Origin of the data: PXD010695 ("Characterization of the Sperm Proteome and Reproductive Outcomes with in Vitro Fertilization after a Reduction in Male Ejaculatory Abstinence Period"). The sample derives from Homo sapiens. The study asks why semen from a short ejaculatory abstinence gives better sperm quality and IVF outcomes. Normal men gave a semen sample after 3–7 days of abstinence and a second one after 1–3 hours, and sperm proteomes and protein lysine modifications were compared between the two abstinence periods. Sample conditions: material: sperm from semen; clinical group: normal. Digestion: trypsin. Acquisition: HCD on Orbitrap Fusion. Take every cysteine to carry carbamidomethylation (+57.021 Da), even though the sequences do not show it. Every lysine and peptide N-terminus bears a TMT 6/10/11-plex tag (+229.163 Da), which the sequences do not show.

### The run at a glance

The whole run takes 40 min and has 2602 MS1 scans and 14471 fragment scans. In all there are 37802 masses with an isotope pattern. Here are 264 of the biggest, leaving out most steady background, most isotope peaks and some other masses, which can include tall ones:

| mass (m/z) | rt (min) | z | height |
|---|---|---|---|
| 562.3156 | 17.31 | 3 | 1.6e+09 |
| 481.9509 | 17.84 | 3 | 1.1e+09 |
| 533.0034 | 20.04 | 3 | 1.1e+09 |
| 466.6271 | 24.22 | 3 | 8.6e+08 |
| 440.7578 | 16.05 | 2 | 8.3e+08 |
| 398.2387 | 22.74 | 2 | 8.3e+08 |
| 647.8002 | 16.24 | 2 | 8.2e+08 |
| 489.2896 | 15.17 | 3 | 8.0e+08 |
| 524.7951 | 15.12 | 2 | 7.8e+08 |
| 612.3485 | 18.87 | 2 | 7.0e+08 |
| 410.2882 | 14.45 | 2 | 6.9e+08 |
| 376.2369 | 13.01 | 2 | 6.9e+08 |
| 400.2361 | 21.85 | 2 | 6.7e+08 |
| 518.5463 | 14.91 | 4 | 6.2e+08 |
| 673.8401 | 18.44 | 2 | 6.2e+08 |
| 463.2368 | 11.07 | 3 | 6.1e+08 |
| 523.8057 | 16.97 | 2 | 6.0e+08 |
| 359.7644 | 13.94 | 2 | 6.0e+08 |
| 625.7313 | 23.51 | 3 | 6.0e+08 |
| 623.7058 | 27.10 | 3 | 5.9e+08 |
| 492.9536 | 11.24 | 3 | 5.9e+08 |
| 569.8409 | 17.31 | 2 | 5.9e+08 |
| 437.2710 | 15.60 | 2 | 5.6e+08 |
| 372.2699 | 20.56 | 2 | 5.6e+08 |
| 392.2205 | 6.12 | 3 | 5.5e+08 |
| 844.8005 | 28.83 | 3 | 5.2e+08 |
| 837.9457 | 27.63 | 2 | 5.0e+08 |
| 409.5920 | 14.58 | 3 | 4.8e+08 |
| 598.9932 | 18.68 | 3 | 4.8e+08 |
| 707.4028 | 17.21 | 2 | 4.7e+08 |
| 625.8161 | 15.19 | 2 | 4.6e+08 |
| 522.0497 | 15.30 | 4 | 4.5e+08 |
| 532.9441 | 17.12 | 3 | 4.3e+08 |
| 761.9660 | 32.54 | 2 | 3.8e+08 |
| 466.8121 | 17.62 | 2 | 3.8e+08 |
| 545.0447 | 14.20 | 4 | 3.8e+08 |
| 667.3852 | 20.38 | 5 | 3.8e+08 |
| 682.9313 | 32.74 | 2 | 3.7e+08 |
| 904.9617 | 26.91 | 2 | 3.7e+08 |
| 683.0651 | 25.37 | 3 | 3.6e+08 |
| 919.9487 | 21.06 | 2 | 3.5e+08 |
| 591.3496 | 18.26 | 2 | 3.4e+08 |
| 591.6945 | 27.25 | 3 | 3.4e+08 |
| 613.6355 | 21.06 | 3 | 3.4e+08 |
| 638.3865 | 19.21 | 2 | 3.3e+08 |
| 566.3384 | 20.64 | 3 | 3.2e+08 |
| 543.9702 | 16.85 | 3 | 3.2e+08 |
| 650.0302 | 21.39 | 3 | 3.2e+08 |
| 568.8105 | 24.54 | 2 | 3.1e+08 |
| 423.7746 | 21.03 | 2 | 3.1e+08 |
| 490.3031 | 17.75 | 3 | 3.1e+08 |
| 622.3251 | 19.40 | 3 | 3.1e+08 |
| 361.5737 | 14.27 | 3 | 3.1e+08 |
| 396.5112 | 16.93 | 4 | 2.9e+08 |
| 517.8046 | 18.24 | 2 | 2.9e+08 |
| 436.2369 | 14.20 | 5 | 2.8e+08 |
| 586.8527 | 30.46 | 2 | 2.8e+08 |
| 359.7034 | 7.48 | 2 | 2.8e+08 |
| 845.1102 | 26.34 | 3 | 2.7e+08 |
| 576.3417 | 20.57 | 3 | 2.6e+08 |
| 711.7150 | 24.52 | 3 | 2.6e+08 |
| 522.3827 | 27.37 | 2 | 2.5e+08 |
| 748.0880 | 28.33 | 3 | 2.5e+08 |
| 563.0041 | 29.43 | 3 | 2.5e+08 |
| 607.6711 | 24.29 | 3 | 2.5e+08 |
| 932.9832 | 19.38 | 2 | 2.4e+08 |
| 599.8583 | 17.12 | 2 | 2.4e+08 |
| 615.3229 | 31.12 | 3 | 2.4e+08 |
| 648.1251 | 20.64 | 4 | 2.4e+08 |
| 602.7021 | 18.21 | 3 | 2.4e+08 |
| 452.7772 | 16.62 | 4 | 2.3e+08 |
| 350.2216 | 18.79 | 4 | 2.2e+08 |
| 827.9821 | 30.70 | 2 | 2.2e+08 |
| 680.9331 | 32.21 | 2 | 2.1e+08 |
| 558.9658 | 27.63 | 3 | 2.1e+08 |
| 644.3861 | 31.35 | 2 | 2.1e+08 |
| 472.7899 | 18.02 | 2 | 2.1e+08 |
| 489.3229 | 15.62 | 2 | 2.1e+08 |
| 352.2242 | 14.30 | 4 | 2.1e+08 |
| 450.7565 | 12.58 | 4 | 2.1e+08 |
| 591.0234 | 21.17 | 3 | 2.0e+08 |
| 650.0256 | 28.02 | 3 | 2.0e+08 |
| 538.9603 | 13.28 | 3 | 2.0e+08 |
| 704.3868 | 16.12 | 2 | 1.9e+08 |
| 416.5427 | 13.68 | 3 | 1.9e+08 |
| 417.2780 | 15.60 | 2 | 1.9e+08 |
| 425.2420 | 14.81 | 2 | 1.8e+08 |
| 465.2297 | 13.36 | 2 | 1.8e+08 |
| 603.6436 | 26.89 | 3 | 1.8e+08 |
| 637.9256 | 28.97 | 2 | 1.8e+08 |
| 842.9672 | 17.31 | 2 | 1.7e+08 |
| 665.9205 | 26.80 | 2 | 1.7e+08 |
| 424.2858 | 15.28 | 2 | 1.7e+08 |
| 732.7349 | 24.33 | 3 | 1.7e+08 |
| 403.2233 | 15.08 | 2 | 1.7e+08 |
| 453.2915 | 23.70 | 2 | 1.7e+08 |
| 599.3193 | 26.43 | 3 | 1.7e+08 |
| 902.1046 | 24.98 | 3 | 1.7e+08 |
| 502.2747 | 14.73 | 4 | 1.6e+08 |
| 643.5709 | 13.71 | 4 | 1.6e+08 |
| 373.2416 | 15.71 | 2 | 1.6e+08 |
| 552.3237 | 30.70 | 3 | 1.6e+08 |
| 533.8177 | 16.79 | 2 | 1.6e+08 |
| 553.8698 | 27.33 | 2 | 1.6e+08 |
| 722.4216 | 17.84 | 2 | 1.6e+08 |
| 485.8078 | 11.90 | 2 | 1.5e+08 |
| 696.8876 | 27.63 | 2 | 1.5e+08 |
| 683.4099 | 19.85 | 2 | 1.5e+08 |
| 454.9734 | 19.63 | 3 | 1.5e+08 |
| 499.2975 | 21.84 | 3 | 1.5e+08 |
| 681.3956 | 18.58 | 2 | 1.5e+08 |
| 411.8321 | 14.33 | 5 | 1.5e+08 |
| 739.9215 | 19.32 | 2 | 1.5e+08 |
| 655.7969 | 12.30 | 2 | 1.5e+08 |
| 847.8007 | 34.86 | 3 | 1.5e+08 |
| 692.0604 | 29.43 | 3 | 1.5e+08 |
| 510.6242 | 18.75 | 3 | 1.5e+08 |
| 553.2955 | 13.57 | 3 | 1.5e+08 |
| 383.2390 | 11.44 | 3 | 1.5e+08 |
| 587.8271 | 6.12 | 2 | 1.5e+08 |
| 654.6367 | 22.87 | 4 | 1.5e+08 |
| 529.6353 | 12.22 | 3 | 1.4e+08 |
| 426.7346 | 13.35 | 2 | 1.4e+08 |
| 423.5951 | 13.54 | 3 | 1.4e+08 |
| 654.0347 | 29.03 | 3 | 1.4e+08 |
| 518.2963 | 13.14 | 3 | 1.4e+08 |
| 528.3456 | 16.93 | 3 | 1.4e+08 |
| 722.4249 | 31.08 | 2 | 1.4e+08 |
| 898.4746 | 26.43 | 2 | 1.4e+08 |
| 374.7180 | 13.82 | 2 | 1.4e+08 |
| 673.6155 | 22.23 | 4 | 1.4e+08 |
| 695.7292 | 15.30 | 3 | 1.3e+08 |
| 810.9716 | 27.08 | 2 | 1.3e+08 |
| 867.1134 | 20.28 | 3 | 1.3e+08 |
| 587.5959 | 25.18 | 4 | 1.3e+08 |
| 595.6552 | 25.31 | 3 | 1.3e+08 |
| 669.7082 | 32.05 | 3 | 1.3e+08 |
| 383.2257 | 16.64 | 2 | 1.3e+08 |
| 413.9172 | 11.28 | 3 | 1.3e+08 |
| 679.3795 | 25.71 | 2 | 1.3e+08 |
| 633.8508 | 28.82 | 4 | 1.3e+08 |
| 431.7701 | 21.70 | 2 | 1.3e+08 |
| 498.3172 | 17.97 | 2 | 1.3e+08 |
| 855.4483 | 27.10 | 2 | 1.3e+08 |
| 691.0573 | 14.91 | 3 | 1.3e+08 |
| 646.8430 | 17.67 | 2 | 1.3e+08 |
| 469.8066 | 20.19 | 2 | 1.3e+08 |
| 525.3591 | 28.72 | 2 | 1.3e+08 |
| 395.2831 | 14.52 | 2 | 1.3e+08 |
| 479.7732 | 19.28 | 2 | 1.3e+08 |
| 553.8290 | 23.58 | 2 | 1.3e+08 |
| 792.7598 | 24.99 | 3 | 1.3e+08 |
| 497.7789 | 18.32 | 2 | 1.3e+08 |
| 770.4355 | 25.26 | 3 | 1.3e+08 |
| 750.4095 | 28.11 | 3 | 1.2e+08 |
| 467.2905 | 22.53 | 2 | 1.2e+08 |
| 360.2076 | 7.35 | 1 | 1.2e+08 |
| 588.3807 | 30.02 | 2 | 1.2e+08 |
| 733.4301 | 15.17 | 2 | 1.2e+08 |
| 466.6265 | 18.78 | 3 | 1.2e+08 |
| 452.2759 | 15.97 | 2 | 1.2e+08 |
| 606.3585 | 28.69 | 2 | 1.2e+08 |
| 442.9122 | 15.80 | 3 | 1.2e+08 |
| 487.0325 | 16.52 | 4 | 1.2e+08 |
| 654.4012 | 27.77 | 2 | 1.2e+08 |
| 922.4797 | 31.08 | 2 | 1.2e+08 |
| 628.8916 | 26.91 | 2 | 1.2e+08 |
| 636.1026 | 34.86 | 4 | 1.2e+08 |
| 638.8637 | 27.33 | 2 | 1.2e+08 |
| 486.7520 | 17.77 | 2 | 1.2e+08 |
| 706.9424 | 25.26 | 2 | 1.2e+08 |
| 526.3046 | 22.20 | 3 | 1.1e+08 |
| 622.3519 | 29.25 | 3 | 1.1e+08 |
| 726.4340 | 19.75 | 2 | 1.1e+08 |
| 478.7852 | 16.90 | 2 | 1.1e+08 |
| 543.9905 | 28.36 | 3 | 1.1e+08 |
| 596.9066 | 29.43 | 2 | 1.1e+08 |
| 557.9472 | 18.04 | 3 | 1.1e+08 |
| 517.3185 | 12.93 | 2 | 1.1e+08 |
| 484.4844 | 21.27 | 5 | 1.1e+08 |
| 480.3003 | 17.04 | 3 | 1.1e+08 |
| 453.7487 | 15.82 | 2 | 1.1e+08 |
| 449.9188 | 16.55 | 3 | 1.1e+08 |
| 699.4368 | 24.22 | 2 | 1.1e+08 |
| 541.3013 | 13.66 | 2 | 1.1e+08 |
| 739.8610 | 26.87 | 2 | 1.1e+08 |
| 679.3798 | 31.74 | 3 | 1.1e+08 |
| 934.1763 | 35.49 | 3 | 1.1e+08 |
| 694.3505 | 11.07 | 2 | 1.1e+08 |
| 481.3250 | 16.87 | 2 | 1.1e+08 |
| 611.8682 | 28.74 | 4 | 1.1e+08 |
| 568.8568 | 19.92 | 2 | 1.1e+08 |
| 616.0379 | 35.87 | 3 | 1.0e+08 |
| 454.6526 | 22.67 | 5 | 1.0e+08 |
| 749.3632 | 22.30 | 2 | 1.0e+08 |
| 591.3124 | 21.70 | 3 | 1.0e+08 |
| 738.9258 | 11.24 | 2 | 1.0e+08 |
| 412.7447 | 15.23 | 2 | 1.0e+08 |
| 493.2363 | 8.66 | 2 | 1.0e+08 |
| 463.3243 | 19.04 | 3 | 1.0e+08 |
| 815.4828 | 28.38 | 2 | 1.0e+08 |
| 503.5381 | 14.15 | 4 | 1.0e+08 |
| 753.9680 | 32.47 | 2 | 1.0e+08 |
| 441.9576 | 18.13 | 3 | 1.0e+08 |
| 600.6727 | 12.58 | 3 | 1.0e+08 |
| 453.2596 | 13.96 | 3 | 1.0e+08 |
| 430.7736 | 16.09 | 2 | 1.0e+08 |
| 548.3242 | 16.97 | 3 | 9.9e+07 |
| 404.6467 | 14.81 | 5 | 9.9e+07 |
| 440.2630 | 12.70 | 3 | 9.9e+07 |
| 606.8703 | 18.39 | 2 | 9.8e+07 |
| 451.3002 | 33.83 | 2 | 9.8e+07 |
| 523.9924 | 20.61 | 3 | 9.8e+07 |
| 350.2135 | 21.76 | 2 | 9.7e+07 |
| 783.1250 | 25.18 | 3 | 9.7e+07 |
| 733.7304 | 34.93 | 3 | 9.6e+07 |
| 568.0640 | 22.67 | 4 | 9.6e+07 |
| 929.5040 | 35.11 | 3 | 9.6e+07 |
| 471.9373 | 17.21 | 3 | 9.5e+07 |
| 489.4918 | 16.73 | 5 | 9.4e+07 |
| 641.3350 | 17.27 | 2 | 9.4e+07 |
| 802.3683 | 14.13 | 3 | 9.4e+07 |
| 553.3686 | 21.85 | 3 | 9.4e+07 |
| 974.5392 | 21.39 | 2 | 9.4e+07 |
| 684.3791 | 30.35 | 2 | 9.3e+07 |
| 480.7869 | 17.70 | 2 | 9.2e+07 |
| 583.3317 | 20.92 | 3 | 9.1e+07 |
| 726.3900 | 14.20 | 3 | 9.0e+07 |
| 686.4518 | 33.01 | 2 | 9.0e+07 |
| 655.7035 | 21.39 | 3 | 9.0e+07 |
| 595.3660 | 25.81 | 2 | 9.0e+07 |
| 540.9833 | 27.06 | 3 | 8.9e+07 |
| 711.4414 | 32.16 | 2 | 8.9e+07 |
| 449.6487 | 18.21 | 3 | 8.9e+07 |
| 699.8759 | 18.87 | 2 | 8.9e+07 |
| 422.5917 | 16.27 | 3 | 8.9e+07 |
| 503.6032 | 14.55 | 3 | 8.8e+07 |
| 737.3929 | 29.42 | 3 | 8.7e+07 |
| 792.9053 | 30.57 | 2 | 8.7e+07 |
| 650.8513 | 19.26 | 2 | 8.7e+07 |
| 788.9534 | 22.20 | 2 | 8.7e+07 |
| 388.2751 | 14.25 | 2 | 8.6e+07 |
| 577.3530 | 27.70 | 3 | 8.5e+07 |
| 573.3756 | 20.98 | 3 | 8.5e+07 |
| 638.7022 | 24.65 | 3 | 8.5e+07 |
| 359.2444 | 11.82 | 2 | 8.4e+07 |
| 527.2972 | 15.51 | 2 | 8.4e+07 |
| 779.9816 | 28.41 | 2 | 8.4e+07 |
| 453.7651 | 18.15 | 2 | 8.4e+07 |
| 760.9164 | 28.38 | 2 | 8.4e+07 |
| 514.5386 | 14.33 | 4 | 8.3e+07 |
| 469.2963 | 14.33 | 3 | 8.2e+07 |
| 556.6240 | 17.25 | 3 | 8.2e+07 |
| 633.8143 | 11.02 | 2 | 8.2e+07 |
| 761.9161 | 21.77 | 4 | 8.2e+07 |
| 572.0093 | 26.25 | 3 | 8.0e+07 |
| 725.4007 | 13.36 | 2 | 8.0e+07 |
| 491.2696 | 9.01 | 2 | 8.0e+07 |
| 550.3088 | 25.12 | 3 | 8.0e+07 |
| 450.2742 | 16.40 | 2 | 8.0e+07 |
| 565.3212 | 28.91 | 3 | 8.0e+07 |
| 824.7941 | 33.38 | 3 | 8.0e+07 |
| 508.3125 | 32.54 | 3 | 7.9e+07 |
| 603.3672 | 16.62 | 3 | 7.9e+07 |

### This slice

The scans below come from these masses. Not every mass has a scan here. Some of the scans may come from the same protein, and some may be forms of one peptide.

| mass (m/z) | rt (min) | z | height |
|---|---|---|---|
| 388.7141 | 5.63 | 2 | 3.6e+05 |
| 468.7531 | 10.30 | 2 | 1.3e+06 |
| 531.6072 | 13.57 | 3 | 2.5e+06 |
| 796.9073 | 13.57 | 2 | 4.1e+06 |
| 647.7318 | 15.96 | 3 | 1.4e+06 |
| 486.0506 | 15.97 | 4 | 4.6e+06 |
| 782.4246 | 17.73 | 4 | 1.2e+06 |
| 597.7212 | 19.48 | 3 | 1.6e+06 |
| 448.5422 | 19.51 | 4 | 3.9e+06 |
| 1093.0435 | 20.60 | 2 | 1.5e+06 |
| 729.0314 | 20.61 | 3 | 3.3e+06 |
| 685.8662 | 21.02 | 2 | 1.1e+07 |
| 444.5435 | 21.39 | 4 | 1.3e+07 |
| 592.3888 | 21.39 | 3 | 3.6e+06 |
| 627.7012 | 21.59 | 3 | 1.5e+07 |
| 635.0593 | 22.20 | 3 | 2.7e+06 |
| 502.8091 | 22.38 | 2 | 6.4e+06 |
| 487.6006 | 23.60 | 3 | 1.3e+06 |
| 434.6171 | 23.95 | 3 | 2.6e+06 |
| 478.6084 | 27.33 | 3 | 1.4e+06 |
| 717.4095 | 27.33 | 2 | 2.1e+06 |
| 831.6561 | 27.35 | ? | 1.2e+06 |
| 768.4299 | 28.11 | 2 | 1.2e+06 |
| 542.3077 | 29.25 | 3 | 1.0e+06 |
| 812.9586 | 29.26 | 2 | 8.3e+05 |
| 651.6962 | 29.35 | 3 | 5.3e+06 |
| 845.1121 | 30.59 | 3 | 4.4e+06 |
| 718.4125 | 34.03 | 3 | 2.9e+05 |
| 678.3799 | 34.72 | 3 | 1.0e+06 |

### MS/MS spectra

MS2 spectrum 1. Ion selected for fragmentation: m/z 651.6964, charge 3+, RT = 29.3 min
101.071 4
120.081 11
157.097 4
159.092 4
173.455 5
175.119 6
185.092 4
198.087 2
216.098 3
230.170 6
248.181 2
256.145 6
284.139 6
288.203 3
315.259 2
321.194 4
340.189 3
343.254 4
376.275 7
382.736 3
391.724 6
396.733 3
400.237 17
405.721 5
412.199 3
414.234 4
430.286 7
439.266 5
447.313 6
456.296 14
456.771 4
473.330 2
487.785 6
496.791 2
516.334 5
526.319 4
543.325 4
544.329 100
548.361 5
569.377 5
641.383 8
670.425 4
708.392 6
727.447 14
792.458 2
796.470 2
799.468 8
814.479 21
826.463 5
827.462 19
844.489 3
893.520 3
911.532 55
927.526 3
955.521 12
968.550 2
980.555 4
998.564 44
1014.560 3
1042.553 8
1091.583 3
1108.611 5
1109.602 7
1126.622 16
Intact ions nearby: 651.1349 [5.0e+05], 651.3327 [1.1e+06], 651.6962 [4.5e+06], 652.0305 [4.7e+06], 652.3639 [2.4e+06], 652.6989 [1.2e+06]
Candidate: ISNPWQSPSGTLPALR
Posterior probability: 0.99
Protein: Metaxin-1 (MTX1, Q13505)
Fragment assignments: 101.071 imm Q, 157.097 internal SP-CO, 159.092 imm W, 175.119 y1, 185.092 internal SP, 198.087 internal QS-H2O, 216.098 internal QS, 230.170 intact tag, 256.145 internal PW-CO, 284.139 internal PW, 288.203 y2, 315.259 a1, 343.254 b1, 412.199 internal PWQ, 430.286 b2, 439.266 y4-NH3, 456.296 y4, 516.334 a3, 526.319 b3-H2O, 544.329 b3, 569.377 y5, 641.383 b4, 670.425 y6, 727.447 y7, 796.470 y8-H2O, 799.468 a5, 814.479 y8, 827.462 b5, 893.520 y9-H2O, 911.532 y9, 927.526 a6, 955.521 b6, 980.555 y10-H2O, 998.564 y10, 1014.560 a7, 1042.553 b7, 1108.611 y11-H2O, 1109.602 y11-NH3, 1126.622 y11

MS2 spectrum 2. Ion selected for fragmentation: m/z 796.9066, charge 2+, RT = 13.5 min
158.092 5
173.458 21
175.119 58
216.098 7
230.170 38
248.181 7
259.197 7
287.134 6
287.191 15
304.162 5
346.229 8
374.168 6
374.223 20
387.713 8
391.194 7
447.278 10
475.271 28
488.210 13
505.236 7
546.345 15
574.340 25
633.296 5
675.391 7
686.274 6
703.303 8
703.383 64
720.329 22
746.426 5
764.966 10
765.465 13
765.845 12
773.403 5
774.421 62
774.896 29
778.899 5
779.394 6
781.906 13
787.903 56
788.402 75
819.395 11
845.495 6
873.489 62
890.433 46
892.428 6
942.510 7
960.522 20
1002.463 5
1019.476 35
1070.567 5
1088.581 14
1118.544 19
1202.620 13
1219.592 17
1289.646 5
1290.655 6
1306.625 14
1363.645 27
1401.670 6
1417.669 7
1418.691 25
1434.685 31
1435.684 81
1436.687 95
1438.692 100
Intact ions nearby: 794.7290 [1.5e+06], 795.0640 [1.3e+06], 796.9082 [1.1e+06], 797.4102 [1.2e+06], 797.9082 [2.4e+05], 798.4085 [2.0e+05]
Candidate: GSTVEAVSQNSER
Posterior probability: 0.99
Protein: Tetratricopeptide repeat protein 29 (TTC29, Q8NA56)
Fragment assignments: 158.092 y1-NH3, 175.119 y1, 216.098 internal SQ, 230.170 intact tag, 259.197 a1, 287.134 y2-NH3, 287.191 b1, 304.162 y2, 346.229 a2, 374.168 y3-NH3, 374.223 b2, 391.194 y3, 447.278 a3, 475.271 b3, 488.210 y4-NH3, 505.236 y4, 546.345 a4, 574.340 b4, 633.296 y5, 675.391 a5, 703.303 y6-NH3, 703.383 b5, 720.329 y6, 746.426 a6, 774.421 b6, 787.903 parent-H2O++, 788.402 parent-NH3++, 819.395 y7, 845.495 a7, 873.489 b7, 890.433 y8, 942.510 b8-H2O, 960.522 b8, 1019.476 y9, 1070.567 b9-H2O, 1088.581 b9, 1118.544 y10, 1202.620 b10, 1219.592 y11, 1289.646 b11, 1290.655 b11 13C, 1306.625 y12, 1401.670 b12-NH3, 1418.691 b12

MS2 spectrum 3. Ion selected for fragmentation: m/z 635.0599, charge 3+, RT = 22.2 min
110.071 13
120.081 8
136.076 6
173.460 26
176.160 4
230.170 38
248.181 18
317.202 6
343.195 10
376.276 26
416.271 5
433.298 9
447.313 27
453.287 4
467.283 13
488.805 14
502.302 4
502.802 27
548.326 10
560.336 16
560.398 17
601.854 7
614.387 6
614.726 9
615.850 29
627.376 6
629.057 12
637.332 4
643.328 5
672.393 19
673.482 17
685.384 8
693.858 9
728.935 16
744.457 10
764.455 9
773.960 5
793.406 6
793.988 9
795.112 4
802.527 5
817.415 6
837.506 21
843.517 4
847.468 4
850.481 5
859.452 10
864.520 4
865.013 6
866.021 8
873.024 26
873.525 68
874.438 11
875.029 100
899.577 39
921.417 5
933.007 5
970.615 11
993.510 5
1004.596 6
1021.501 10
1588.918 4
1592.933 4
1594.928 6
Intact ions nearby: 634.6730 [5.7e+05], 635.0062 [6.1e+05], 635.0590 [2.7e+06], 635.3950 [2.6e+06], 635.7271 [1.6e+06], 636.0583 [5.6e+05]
Candidate: SVCKAPELLAK
Posterior probability: 0.99
Protein: Cullin-2 (CUL2, Q13617)
Fragment assignments: 230.170 intact tag, 317.202 b1, 376.276 y1, 416.271 b2, 447.313 y2, 467.283 b4++, 502.802 b5++, 560.398 y3, 615.850 b7++, 629.057 parent-H2O+++, 672.393 b8++, 673.482 y4, 728.935 b9++, 744.457 y9++, 764.455 b10++, 793.988 y10++, 802.527 y5, 899.577 y6, 970.615 y7, 1004.596 b5
Likely co-fragmented peptide: ETLEDGFPVHDGK (3+, m/z 634.67): 433.298 y2, 548.326 y3, 685.384 y4, 817.415 b5, 874.438 b6, 1021.501 b7

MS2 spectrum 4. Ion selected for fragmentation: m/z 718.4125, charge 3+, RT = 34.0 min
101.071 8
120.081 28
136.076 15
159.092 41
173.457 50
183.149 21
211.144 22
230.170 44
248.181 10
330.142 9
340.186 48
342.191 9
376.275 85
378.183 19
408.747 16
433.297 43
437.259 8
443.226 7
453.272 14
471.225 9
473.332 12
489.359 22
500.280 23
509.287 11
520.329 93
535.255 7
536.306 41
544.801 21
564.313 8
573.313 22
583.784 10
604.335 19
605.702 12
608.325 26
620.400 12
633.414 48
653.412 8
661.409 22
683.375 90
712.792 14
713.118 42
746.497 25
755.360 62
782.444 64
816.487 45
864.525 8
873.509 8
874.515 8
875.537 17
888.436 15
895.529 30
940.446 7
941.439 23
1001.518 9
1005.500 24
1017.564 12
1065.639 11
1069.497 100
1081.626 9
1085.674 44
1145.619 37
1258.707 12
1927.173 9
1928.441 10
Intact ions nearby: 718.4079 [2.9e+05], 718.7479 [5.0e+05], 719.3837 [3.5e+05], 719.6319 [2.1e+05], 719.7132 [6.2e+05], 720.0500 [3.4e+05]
Candidate: M[Oxidation]GGLLVGSGAGLLVFCK
Posterior probability: 0.99
Protein: Cilia- and flagella-associated protein 52 (CFAP52, Q8N1V2)
Fragment assignments: 120.081 imm F, 230.170 intact tag, 342.191 y3++, 376.275 y1, 536.306 y2, 604.335 b4, 683.375 y3, 782.444 y4, 816.487 b6, 873.509 b7, 874.515 b7 13C, 895.529 y5, 1017.564 b9, 1065.639 y7, 1081.626 b11-CH4SO, 1145.619 b11, 1258.707 b12

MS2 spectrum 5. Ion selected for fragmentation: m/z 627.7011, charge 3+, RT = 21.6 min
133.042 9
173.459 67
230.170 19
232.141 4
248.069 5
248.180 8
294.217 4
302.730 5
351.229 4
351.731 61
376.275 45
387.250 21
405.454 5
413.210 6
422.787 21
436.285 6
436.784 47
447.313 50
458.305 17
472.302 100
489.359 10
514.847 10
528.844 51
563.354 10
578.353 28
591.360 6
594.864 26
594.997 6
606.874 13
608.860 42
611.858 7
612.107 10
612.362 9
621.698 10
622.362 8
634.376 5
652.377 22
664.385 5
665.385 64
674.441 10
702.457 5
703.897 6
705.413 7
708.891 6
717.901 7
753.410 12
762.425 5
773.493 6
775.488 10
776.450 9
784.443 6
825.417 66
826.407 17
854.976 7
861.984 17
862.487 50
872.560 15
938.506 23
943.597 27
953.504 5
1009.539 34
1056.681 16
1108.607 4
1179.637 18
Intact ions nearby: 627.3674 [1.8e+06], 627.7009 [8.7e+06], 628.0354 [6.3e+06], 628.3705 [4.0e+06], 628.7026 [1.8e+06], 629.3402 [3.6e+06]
Candidate: KDAVALCSMAK
Posterior probability: 0.99
Protein: Isobutyryl-CoA dehydrogenase, mitochondrial (ACAD8, Q9UKU7)
Fragment assignments: 133.042 imm C(cam), 230.170 intact tag, 248.069 internal CS, 294.217 b1++, 351.731 b2++, 376.275 y1, 387.250 b3++, 413.210 y5++, 436.784 b4++, 447.313 y2, 472.302 b5++, 528.844 b6++, 578.353 y3, 608.860 b7++, 621.698 parent-H2O+++, 652.377 b8++, 665.385 y4, 702.457 b2, 708.891 b9-H2O++, 717.901 b9++, 753.410 b10++, 773.493 b3, 825.417 y5, 872.560 b4, 938.506 y6, 943.597 b5, 1009.539 y7, 1056.681 b6, 1108.607 y8, 1179.637 y9

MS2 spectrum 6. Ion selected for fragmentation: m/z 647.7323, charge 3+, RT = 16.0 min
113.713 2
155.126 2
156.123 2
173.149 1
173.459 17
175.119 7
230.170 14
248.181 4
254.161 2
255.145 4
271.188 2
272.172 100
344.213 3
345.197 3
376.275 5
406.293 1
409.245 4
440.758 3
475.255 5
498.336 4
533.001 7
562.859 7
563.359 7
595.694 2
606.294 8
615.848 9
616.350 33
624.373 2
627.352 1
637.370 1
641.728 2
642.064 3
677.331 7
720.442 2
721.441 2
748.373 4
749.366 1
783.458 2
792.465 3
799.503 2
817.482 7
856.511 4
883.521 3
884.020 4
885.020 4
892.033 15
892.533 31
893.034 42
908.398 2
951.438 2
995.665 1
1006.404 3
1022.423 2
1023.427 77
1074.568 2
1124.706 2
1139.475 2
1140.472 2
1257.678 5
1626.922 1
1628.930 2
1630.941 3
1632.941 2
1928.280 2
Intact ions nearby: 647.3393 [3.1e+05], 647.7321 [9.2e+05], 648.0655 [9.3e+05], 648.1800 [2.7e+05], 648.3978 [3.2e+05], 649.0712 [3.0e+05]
Candidate: DKDEYVKK
Posterior probability: 0.90
Protein: Sperm-associated antigen 6 (SPAG6, O75602)
Fragment assignments: 230.170 intact tag, 345.197 b1, 376.275 y1, 409.245 b3++, 498.336 y4++, 533.001 y7+++, 562.859 y5++, 563.359 y5++ 13C, 641.728 parent-H2O+++, 642.064 parent-H2O+++ 13C, 783.458 b7++, 817.482 b3, 995.665 y4, 1124.706 y5
Likely co-fragmented peptide: NMMAACDPR (2+, m/z 647.80): 175.119 y1, 272.172 y2, 475.255 b2, 606.294 b3, 677.331 b4, 748.373 b5, 908.398 b6, 1023.427 b7

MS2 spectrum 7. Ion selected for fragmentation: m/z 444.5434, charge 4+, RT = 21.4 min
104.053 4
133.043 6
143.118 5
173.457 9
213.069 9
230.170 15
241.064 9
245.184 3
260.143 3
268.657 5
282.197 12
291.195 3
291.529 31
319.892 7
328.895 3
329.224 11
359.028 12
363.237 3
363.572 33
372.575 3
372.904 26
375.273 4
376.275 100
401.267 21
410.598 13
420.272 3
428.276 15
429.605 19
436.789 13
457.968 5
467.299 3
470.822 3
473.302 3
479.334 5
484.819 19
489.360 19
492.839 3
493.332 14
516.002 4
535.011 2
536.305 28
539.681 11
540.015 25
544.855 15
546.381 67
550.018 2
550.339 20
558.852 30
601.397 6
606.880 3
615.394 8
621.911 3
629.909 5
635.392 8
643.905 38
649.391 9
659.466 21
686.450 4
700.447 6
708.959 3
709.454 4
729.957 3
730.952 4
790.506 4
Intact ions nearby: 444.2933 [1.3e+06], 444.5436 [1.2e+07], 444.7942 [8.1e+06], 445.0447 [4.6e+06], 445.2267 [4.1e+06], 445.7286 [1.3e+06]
Candidate: RKEIMLGLK
Posterior probability: 0.99
Protein: Glutamine--fructose-6-phosphate aminotransferase [isomerizing] 1 (GFPT1, Q06210)
Fragment assignments: 104.053 imm M, 230.170 intact tag, 245.184 y2++, 291.529 b3+++, 329.224 b4+++, 372.904 b5+++, 376.275 y1, 410.598 b6+++, 428.276 b3-NH3++, 429.605 b7+++, 436.789 b3++, 467.299 b8+++, 484.819 b4-NH3++, 489.360 y2, 493.332 b4++, 546.381 y3, 550.339 b5-NH3++, 558.852 b5++, 606.880 b6-NH3++, 615.394 b6++, 635.392 b7-NH3++, 643.905 b7++, 659.466 y4, 686.450 y8-H2O++, 700.447 b8++, 790.506 y5

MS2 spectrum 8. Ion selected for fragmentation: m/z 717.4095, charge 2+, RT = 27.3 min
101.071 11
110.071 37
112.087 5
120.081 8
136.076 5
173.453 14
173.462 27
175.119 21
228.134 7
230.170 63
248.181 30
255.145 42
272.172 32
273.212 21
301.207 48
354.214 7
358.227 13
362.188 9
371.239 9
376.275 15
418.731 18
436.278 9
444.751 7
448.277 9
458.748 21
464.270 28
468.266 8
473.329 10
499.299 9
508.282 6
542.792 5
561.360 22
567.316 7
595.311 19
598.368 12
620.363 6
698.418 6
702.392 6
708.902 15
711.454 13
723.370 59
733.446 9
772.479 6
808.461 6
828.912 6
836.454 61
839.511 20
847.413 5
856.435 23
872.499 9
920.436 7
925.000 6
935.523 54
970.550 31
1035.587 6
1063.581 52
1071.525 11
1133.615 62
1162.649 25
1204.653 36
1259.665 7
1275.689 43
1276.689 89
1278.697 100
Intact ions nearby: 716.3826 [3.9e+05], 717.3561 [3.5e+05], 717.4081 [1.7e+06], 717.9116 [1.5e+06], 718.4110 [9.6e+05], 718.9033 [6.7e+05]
Candidate: AYMQLVQVPR
Posterior probability: 0.99
Protein: Radial spoke head 14 homolog (RSPH14, Q9UHP6)
Fragment assignments: 101.071 imm Q, 112.087 imm R-NH3, 136.076 imm Y, 175.119 y1, 228.134 internal VQ, 230.170 intact tag, 255.145 y2-NH3, 272.172 y2, 273.212 a1, 301.207 b1, 354.214 y3-NH3, 371.239 y3, 436.278 a2, 464.270 b2, 499.299 y4, 567.316 y9++, 595.311 b3, 598.368 y5, 708.902 parent-NH3++, 711.454 y6, 723.370 b4, 808.461 a5, 836.454 b5, 839.511 y7, 935.523 b6, 970.550 y8, 1035.587 a7, 1063.581 b7, 1133.615 y9, 1162.649 b8

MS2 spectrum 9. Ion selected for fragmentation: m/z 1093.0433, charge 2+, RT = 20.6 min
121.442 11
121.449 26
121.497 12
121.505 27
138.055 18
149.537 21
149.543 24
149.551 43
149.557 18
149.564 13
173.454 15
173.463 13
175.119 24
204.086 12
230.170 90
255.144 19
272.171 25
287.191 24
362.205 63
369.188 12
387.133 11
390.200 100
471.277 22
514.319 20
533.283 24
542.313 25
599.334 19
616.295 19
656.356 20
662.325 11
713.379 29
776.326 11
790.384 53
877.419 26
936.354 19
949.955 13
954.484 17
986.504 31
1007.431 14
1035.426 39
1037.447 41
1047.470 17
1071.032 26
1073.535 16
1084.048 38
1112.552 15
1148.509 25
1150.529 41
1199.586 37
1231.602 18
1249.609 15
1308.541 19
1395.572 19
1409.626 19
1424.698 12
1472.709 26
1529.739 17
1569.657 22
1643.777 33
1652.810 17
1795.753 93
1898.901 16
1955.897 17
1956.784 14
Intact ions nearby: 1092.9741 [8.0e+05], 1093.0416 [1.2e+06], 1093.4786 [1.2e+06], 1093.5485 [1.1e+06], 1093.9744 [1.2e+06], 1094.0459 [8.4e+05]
Candidate: GPSAGGGPGSGTSPQVEWTAR
Posterior probability: 0.99
Protein: Myosin-14 (MYH14, Q7Z406)
Fragment assignments: 175.119 y1, 230.170 intact tag, 287.191 b1, 471.277 b3, 514.319 a4, 533.283 y4, 542.313 b4, 599.334 b5, 656.356 b6, 662.325 y5, 713.379 b7, 949.955 y20++, 954.484 b10, 986.504 y8, 1073.535 y9, 1084.048 parent-H2O++, 1112.552 b12, 1199.586 b13, 1231.602 y11, 1424.698 b15, 1472.709 y14, 1529.739 y15, 1643.777 y17, 1652.810 b17, 1898.901 y20
Likely co-fragmented peptide: CPECCVICSPGSYNPR (2+, m/z 1092.98): 272.171 y2, 616.295 b3, 776.326 b4, 790.384 y7, 877.419 y8, 936.354 b5, 1035.426 b6, 1037.447 y9, 1148.509 b7, 1150.529 y10, 1308.541 b8, 1395.572 b9, 1409.626 y12, 1569.657 y13, 1795.753 y15

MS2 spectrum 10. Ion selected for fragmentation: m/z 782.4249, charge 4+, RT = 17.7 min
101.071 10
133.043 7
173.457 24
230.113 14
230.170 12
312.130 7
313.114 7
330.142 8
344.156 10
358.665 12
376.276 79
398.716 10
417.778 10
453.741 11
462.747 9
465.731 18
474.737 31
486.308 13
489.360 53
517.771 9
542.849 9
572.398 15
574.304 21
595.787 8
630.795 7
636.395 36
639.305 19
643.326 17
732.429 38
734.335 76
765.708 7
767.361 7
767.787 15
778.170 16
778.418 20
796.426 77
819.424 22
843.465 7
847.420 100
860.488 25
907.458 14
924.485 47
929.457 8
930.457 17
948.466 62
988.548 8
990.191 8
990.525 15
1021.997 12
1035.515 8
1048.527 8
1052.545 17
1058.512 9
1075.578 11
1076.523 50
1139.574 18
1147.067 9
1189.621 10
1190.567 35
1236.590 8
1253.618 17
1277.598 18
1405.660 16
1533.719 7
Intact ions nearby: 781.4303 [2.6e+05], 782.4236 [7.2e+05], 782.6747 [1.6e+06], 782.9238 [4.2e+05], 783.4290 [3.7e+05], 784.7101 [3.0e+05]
Candidate: no reliable match

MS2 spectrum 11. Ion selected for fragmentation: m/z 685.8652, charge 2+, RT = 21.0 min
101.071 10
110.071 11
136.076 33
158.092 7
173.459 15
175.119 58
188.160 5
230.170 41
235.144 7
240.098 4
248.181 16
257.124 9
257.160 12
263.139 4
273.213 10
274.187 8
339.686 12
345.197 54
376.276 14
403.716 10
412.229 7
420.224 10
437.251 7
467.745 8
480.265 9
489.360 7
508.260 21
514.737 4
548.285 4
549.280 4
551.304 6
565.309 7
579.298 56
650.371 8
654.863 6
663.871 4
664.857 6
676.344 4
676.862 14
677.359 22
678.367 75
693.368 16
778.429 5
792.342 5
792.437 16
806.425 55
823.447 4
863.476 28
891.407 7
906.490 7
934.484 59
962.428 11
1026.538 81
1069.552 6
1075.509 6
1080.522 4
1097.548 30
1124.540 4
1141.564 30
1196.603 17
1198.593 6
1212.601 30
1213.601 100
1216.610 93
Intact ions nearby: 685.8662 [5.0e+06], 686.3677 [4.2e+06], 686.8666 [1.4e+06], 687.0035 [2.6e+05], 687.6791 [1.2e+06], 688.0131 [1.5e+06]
Candidate: DYAVQQYVR
Posterior probability: 0.99
Protein: Isobutyryl-CoA dehydrogenase, mitochondrial (ACAD8, Q9UKU7)
Fragment assignments: 101.071 imm Q, 136.076 imm Y, 158.092 y1-NH3, 175.119 y1, 230.170 intact tag, 235.144 internal YV-CO, 257.124 internal QQ, 257.160 y2-NH3, 263.139 internal YV, 274.187 y2, 345.197 b1, 420.224 y3-NH3, 437.251 y3, 480.265 a2, 508.260 b2, 548.285 y4-NH3, 551.304 a3, 565.309 y4, 579.298 b3, 650.371 a4, 676.344 y5-NH3, 676.862 parent-H2O++, 677.359 parent-NH3++, 678.367 b4, 693.368 y5, 778.429 a5, 792.437 y6, 806.425 b5, 863.476 y7, 906.490 a6, 934.484 b6, 1026.538 y8, 1069.552 a7, 1080.522 b7-NH3, 1097.548 b7

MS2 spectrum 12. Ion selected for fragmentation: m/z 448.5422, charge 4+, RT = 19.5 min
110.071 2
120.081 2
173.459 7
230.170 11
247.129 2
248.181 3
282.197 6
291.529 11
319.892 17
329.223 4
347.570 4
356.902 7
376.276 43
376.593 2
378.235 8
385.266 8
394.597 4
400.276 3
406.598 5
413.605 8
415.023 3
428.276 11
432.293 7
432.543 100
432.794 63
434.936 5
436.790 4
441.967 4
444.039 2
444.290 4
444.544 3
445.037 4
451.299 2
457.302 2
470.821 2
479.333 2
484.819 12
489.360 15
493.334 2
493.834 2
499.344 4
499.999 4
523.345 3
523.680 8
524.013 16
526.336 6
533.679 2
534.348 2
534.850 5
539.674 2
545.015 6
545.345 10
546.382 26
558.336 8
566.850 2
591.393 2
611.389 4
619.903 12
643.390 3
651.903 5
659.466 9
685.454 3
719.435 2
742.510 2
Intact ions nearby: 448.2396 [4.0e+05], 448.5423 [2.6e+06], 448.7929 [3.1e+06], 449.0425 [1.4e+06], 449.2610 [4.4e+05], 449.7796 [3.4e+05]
Compared with scan 7, the neutral mass is about 16.00 Da heavier. Shared peaks include that scan's b3++, b3+++, b4++, b4+++, y1, y2, y3 and y4. Shifted by that mass, divided by the ion's charge: scan 7's b5++ to 566.850, b5+++ to 378.235, b7++ to 651.903, b7+++ to 434.936.
Candidate: RKEIM[Oxidation]LGLK
Posterior probability: 0.98
Protein: Glutamine--fructose-6-phosphate aminotransferase [isomerizing] 1 (GFPT1, Q06210)
Fragment assignments: 230.170 intact tag, 291.529 b3+++, 329.223 b4+++, 376.276 y1, 378.235 b5+++, 428.276 b3-NH3++, 432.543 parent-CH4SO++++, 432.794 parent-CH4SO++++ 13C, 434.936 b7+++, 436.790 b3++, 444.039 parent-H2O++++, 444.290 parent-NH3++++, 444.544 parent-NH3++++ 13C, 484.819 b4-NH3++, 489.360 y2, 493.334 b4++, 493.834 b4++ 13C, 546.382 y3, 558.336 b5-NH3++, 566.850 b5++, 643.390 b7-NH3++, 651.903 b7++, 659.466 y4

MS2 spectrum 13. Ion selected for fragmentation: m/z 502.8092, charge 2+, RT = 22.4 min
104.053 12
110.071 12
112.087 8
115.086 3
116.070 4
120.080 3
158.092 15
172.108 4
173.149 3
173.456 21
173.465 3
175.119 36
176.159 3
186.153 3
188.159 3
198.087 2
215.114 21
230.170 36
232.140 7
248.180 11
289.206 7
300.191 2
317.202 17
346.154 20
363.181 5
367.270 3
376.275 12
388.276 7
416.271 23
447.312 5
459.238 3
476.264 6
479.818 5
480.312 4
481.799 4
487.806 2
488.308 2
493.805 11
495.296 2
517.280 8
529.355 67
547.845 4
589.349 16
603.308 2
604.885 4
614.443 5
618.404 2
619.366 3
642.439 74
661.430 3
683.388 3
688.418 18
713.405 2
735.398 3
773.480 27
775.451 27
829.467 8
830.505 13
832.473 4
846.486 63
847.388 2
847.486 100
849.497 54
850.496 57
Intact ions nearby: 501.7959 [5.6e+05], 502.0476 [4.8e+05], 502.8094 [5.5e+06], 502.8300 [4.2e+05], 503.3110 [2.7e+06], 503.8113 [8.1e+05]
Candidate: SVLIMGR
Posterior probability: 0.99
Protein: Glutamine--fructose-6-phosphate aminotransferase [isomerizing] 1 (GFPT1, Q06210)
Fragment assignments: 104.053 imm M, 112.087 imm R-NH3, 158.092 y1-NH3, 175.119 y1, 215.114 y2-NH3, 230.170 intact tag, 232.140 y2, 289.206 a1, 317.202 b1, 346.154 y3-NH3, 363.181 y3, 388.276 a2, 416.271 b2, 459.238 y4-NH3, 476.264 y4, 493.805 parent-H2O++, 529.355 b3, 589.349 y5, 614.443 a4, 642.439 b4, 688.418 y6, 773.480 b5, 830.505 b6

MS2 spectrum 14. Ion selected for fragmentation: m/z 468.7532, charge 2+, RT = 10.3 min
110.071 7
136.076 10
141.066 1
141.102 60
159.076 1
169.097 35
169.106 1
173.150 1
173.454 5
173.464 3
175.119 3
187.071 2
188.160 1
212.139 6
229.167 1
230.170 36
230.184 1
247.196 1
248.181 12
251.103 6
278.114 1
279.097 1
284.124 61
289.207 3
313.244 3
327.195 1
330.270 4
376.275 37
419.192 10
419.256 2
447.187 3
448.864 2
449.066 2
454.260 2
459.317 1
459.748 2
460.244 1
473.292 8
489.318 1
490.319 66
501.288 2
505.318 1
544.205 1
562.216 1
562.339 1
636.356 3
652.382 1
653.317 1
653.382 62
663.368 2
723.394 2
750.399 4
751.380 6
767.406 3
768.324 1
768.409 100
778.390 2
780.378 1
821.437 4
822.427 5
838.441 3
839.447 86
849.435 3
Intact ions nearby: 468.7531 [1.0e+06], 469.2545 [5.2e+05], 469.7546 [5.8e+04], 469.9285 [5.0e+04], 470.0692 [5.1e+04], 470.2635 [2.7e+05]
Candidate: unknown

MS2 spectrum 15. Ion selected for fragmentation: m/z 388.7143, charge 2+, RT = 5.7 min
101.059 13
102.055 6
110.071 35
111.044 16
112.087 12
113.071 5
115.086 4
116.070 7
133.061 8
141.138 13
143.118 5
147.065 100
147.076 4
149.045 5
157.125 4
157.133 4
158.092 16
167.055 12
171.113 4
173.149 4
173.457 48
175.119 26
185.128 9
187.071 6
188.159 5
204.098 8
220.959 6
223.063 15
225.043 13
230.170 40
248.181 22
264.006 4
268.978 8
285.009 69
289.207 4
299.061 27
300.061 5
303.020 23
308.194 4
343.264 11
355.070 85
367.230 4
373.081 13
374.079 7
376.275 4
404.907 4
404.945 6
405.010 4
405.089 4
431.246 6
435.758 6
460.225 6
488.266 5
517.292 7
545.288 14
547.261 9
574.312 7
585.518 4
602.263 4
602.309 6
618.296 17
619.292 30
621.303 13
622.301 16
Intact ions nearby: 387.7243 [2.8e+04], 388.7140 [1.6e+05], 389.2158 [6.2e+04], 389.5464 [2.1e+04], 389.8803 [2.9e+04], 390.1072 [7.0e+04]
Candidate: no confident match

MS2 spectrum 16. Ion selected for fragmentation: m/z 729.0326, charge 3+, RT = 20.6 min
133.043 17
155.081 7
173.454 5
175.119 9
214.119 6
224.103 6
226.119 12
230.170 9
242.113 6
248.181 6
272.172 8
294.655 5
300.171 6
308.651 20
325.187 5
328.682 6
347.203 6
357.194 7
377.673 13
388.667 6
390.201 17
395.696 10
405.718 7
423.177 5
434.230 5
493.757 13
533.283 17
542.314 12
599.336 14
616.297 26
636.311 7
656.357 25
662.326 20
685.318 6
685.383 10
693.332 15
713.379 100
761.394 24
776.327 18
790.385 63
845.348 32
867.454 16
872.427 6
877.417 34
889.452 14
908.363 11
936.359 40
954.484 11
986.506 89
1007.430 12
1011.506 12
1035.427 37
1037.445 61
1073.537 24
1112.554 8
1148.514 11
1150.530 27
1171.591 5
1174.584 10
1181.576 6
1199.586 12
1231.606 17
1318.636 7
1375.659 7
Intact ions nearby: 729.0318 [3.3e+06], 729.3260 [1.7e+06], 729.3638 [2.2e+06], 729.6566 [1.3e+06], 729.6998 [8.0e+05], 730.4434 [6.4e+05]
Same neutral mass as scan 9, in a different charge state and at about the same time. Recurring here: that scan's b12, b13, y1, y4, y5, y8, y9 and y11.
Candidate: GPSAGGGPGSGTSPQVEWTAR
Posterior probability: 0.99
Protein: Myosin-14 (MYH14, Q7Z406)
Fragment assignments: 155.081 internal GP, 175.119 y1, 224.103 internal PGS-H2O, 226.119 internal PQ, 230.170 intact tag, 242.113 internal PGS, 325.187 internal PQV, 347.203 y3, 493.757 y8++, 533.283 y4, 542.314 b4, 599.336 b5, 656.357 b6, 662.326 y5, 685.383 a7, 713.379 b7, 761.394 y6, 867.454 b9, 872.427 y7-NH3, 889.452 y7, 954.484 b10, 986.506 y8, 1011.506 b11, 1073.537 y9, 1112.554 b12, 1171.591 a13, 1174.584 y10, 1181.576 b13-H2O, 1199.586 b13, 1231.606 y11, 1318.636 y12, 1375.659 y13
Likely co-fragmented peptide: CPECCVICSPGSYNPR (3+, m/z 728.99): 272.172 y2, 616.297 b3, 636.311 y5, 693.332 y6, 776.327 b4, 790.385 y7, 877.417 y8, 936.359 b5, 1035.427 b6, 1037.445 y9, 1148.514 b7, 1150.530 y10

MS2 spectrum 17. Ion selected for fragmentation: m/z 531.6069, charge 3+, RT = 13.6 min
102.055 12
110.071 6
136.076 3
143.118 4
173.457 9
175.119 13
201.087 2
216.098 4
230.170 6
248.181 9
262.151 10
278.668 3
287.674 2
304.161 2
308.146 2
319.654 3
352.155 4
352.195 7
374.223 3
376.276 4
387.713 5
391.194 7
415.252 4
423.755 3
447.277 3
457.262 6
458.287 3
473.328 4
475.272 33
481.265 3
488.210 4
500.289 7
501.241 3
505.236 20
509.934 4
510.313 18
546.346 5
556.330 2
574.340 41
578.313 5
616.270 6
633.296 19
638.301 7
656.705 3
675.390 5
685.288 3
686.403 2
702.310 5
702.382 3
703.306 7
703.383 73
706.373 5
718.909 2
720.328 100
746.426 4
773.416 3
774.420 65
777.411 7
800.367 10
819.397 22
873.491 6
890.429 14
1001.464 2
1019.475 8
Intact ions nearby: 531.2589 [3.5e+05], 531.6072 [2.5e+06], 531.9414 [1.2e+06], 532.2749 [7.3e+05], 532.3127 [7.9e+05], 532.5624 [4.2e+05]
Same neutral mass as scan 2, at another charge and at about the same time. The peaks in common include that scan's y2, y3, y4, y5, y6, y7, y8 and y9.
Candidate: GSTVEAVSQNSER
Posterior probability: 0.99
Protein: Tetratricopeptide repeat protein 29 (TTC29, Q8NA56)
Fragment assignments: 102.055 imm E, 175.119 y1, 201.087 internal EA, 216.098 internal SQ, 230.170 intact tag, 304.161 y2, 308.146 y5-H2O++, 352.155 y6-NH3++, 374.223 b2, 391.194 y3, 447.277 a3, 457.262 b3-H2O, 475.272 b3, 488.210 y4-NH3, 501.241 y9-H2O++, 505.236 y4, 546.346 a4, 556.330 b4-H2O, 574.340 b4, 616.270 y5-NH3, 633.296 y5, 675.390 a5, 703.306 y6-NH3, 703.383 b5, 720.328 y6, 746.426 a6, 774.420 b6, 819.397 y7, 873.491 b7, 890.429 y8, 1001.464 y9-H2O, 1019.475 y9

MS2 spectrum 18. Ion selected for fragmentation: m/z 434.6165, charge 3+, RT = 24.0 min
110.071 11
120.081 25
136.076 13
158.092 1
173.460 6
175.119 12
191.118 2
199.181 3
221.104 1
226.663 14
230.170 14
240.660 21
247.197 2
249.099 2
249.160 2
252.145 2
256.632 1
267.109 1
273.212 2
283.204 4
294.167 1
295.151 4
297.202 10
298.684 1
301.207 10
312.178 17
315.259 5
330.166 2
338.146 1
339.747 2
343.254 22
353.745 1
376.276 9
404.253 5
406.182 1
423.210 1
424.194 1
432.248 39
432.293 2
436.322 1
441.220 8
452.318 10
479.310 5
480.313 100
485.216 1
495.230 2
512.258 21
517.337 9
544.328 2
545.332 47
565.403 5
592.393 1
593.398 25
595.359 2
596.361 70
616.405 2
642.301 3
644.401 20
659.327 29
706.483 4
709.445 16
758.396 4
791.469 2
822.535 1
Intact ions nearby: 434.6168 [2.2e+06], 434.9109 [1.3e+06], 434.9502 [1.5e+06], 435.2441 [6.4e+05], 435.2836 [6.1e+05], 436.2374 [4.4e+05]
Candidate: LHLLYGK
Posterior probability: 0.95
Protein: Adhesion G-protein coupled receptor G1 (ADGRG1, Q9Y653)
Fragment assignments: 110.071 imm H, 136.076 imm Y, 230.170 intact tag, 240.660 b2++, 297.202 b3++, 298.684 y3++, 315.259 a1, 343.254 b1, 353.745 b4++, 376.276 y1, 452.318 a2, 480.313 b2, 565.403 a3, 593.398 b3, 596.361 y3, 706.483 b4, 709.445 y4, 822.535 y5
Likely co-fragmented peptide: AMLVFAEHR (3+, m/z 434.91): 175.119 y1, 312.178 y2, 432.248 b2, 441.220 y3, 512.258 y4, 545.332 b3, 644.401 b4, 659.327 y5, 758.396 y6, 791.469 b5

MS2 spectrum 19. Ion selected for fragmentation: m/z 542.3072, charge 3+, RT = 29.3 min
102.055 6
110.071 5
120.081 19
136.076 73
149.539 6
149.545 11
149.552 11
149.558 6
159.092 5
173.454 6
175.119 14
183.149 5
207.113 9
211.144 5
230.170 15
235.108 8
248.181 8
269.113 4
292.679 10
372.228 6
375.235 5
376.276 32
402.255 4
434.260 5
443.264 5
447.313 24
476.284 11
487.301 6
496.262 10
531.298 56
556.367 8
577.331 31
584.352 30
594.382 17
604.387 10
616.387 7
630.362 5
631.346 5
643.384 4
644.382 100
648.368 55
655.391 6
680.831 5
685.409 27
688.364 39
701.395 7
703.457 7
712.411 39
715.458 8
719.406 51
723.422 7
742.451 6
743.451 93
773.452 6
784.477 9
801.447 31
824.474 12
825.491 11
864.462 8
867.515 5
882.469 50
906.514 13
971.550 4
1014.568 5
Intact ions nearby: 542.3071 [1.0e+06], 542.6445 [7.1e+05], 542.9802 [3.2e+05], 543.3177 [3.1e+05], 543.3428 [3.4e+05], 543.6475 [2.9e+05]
Candidate: TAEIVYAATTSLR
Posterior probability: 0.99
Protein: Dual E2 ubiquitin-conjugating enzyme/E3 ubiquitin-protein ligase BIRC6 (BIRC6, Q9NR09)
Fragment assignments: 102.055 imm E, 136.076 imm Y, 175.119 y1, 207.113 internal YA-CO, 230.170 intact tag, 235.108 internal YA, 375.235 y3, 402.255 b2, 476.284 y4, 531.298 b3, 577.331 y5, 616.387 a4, 630.362 y6-H2O, 631.346 y6-NH3, 644.382 b4, 648.368 y6, 701.395 y7-H2O, 715.458 a5, 719.406 y7, 743.451 b5, 864.462 y8-H2O, 882.469 y8, 906.514 b6

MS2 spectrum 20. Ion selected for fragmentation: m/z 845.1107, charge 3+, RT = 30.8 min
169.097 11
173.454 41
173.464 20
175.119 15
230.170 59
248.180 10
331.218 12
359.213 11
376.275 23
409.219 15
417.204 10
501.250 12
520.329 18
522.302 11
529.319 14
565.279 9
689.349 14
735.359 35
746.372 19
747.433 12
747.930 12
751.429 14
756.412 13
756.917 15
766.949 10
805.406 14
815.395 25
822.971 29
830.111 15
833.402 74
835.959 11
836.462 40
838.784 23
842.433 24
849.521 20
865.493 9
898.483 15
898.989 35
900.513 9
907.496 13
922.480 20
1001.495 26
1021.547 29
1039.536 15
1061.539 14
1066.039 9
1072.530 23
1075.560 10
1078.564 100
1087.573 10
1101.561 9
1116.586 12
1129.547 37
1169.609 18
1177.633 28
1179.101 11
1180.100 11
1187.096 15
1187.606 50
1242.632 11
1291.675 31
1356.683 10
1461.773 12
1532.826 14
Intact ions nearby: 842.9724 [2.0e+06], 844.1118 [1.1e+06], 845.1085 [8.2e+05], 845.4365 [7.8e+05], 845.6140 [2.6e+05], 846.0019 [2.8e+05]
Candidate: DAICGSPAAGLNVGNATNVIFSR
Posterior probability: 0.90
Protein: Cilia- and flagella-associated protein 52 (CFAP52, Q8N1V2)
Fragment assignments: 169.097 internal PA, 175.119 y1, 230.170 intact tag, 409.219 y3, 522.302 y4, 529.319 b3, 689.349 b4, 746.372 b5, 805.406 a6, 815.395 b6-H2O, 833.402 b6, 836.462 y7, 842.433 y17-NH3++, 907.496 y8, 1001.495 b8, 1021.547 y9, 1061.539 y10-NH3, 1072.530 b9, 1078.564 y10, 1101.561 a10, 1129.547 b10, 1177.633 y11, 1242.632 b11, 1291.675 y12, 1356.683 b12, 1461.773 y14, 1532.826 y15

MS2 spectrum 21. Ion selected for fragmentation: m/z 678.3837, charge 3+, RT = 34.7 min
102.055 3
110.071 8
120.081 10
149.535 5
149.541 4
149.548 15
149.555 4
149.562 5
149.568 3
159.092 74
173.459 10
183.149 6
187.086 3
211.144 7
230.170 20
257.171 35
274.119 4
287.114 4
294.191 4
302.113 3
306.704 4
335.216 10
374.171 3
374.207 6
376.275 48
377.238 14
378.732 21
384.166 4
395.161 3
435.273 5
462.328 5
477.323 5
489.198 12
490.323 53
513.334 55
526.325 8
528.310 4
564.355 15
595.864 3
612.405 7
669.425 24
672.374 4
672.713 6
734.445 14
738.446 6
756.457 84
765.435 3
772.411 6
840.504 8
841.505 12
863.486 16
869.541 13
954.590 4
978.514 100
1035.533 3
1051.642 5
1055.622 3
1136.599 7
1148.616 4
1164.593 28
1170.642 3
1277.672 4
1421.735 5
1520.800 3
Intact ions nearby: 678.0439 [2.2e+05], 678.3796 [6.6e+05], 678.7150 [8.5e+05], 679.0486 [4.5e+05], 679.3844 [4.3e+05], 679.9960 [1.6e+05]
Candidate: FIPFEDWISGVHK
Posterior probability: 0.90
Protein: Cation channel sperm-associated auxiliary subunit beta (CATSPERB, Q9H7T0)
Fragment assignments: 102.055 imm E, 110.071 imm H, 120.081 imm F, 159.092 imm W, 183.149 internal IP-CO, 211.144 internal IP, 230.170 intact tag, 257.171 y2++, 274.119 internal DW-CO, 302.113 internal DW, 306.704 y3++, 335.216 y4++, 374.171 internal PFE, 376.275 y1, 377.238 b1, 378.732 y5++, 435.273 y6++, 462.328 a2, 489.198 internal PFED, 490.323 b2, 513.334 y2, 528.310 y7++, 612.405 y3, 669.425 y4, 672.374 parent-H2O+++, 672.713 parent-H2O+++ 13C, 734.445 b4, 738.446 y5-H2O, 756.457 y5, 772.411 y11++, 863.486 b5, 869.541 y6, 978.514 b6, 1055.622 y7, 1136.599 a7, 1164.593 b7, 1170.642 y8, 1277.672 b8, 1421.735 b10, 1520.800 b11

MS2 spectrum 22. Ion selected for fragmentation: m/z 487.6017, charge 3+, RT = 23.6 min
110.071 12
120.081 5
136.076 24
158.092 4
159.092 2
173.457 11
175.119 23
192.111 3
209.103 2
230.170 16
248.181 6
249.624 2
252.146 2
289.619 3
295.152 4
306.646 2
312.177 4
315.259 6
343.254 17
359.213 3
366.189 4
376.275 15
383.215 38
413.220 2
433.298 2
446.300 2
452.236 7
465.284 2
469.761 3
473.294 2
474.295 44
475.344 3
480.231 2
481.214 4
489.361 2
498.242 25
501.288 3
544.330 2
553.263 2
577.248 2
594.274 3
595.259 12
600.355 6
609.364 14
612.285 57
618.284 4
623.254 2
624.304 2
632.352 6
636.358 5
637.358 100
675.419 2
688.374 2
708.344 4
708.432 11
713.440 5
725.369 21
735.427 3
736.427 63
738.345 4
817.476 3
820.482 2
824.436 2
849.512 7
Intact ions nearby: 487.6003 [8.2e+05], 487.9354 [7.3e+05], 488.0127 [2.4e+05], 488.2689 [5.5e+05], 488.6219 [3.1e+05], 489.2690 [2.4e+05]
Candidate: LMYVINN[Deamidated]AHR
Posterior probability: 0.99
Protein: Cilia- and flagella-associated protein 52 (CFAP52, Q8N1V2)
Fragment assignments: 110.071 imm H, 136.076 imm Y, 158.092 y1-NH3, 175.119 y1, 192.111 y3++, 209.103 internal AH, 230.170 intact tag, 249.624 y4++, 295.152 y2-NH3, 306.646 y5++, 312.177 y2, 315.259 a1, 343.254 b1, 366.189 y3-NH3, 383.215 y3, 446.300 a2, 474.295 b2, 480.231 y4-H2O, 481.214 y4-NH3, 498.242 y4, 595.259 y5-NH3, 609.364 a3, 612.285 y5, 637.358 b3, 708.344 y6-NH3, 708.432 a4, 725.369 y6, 736.427 b4, 824.436 y7, 849.512 b5

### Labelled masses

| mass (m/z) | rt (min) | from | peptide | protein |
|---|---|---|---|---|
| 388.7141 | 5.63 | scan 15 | unknown | - |
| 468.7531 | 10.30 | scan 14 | unknown | - |
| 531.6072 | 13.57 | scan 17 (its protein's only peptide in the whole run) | GSTVEAVSQNSER | TTC29 (rests on one peptide) |
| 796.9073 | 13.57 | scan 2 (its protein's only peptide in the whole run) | GSTVEAVSQNSER | TTC29 (rests on one peptide) |
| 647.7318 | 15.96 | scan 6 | DKDEYVKK | SPAG6 |
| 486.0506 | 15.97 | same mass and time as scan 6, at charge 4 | DKDEYVKK | SPAG6 |
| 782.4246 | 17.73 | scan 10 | unknown | - |
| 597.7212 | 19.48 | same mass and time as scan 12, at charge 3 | RKEIM[Oxidation]LGLK | GFPT1 |
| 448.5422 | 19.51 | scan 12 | RKEIM[Oxidation]LGLK | GFPT1 |
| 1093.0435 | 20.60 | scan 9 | GPSAGGGPGSGTSPQVEWTAR | MYH14 |
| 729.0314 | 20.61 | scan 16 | GPSAGGGPGSGTSPQVEWTAR | MYH14 |
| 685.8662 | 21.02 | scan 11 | DYAVQQYVR | ACAD8 |
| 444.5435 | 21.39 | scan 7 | RKEIMLGLK | GFPT1 |
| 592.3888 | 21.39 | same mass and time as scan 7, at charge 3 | RKEIMLGLK | GFPT1 |
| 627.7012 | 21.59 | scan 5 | KDAVALCSMAK | ACAD8 |
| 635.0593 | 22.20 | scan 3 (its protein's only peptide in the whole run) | SVCKAPELLAK | CUL2 (rests on one peptide) |
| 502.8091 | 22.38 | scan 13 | SVLIMGR | GFPT1 |
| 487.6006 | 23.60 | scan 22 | LMYVINN[Deamidated]AHR | CFAP52 |
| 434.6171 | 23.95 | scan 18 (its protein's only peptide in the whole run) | LHLLYGK | ADGRG1 (rests on one peptide) |
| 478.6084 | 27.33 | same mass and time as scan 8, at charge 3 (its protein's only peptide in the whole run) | AYMQLVQVPR | RSPH14 (rests on one peptide) |
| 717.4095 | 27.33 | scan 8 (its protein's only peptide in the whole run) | AYMQLVQVPR | RSPH14 (rests on one peptide) |
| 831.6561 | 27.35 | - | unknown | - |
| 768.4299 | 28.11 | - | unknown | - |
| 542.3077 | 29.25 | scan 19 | TAEIVYAATTSLR | BIRC6 |
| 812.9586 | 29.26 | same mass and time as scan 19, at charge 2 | TAEIVYAATTSLR | BIRC6 |
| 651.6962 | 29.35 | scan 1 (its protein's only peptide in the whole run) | ISNPWQSPSGTLPALR | MTX1 (rests on one peptide) |
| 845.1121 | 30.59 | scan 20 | DAICGSPAAGLNVGNATNVIFSR | CFAP52 |
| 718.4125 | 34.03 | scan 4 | M[Oxidation]GGLLVGSGAGLLVFCK | CFAP52 |
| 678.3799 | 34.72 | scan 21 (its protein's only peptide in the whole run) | FIPFEDWISGVHK | CATSPERB (rests on one peptide) |

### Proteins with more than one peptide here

- Scans 4, 20 and 22: 3 peptides of Cilia- and flagella-associated protein 52 (CFAP52, Q8N1V2). These scans cover residues 146-168, 261-277 and 408-417 of its 620 residues.
- Scans 5 and 11: 2 peptides of Isobutyryl-CoA dehydrogenase, mitochondrial (ACAD8, Q9UKU7). These scans cover residues 345-355 and 381-389 of its 415 residues.
- Scans 7, 12 and 13: 2 peptides of Glutamine--fructose-6-phosphate aminotransferase [isomerizing] 1 (GFPT1, Q06210). These scans cover residues 521-529 and 557-563 of its 699 residues.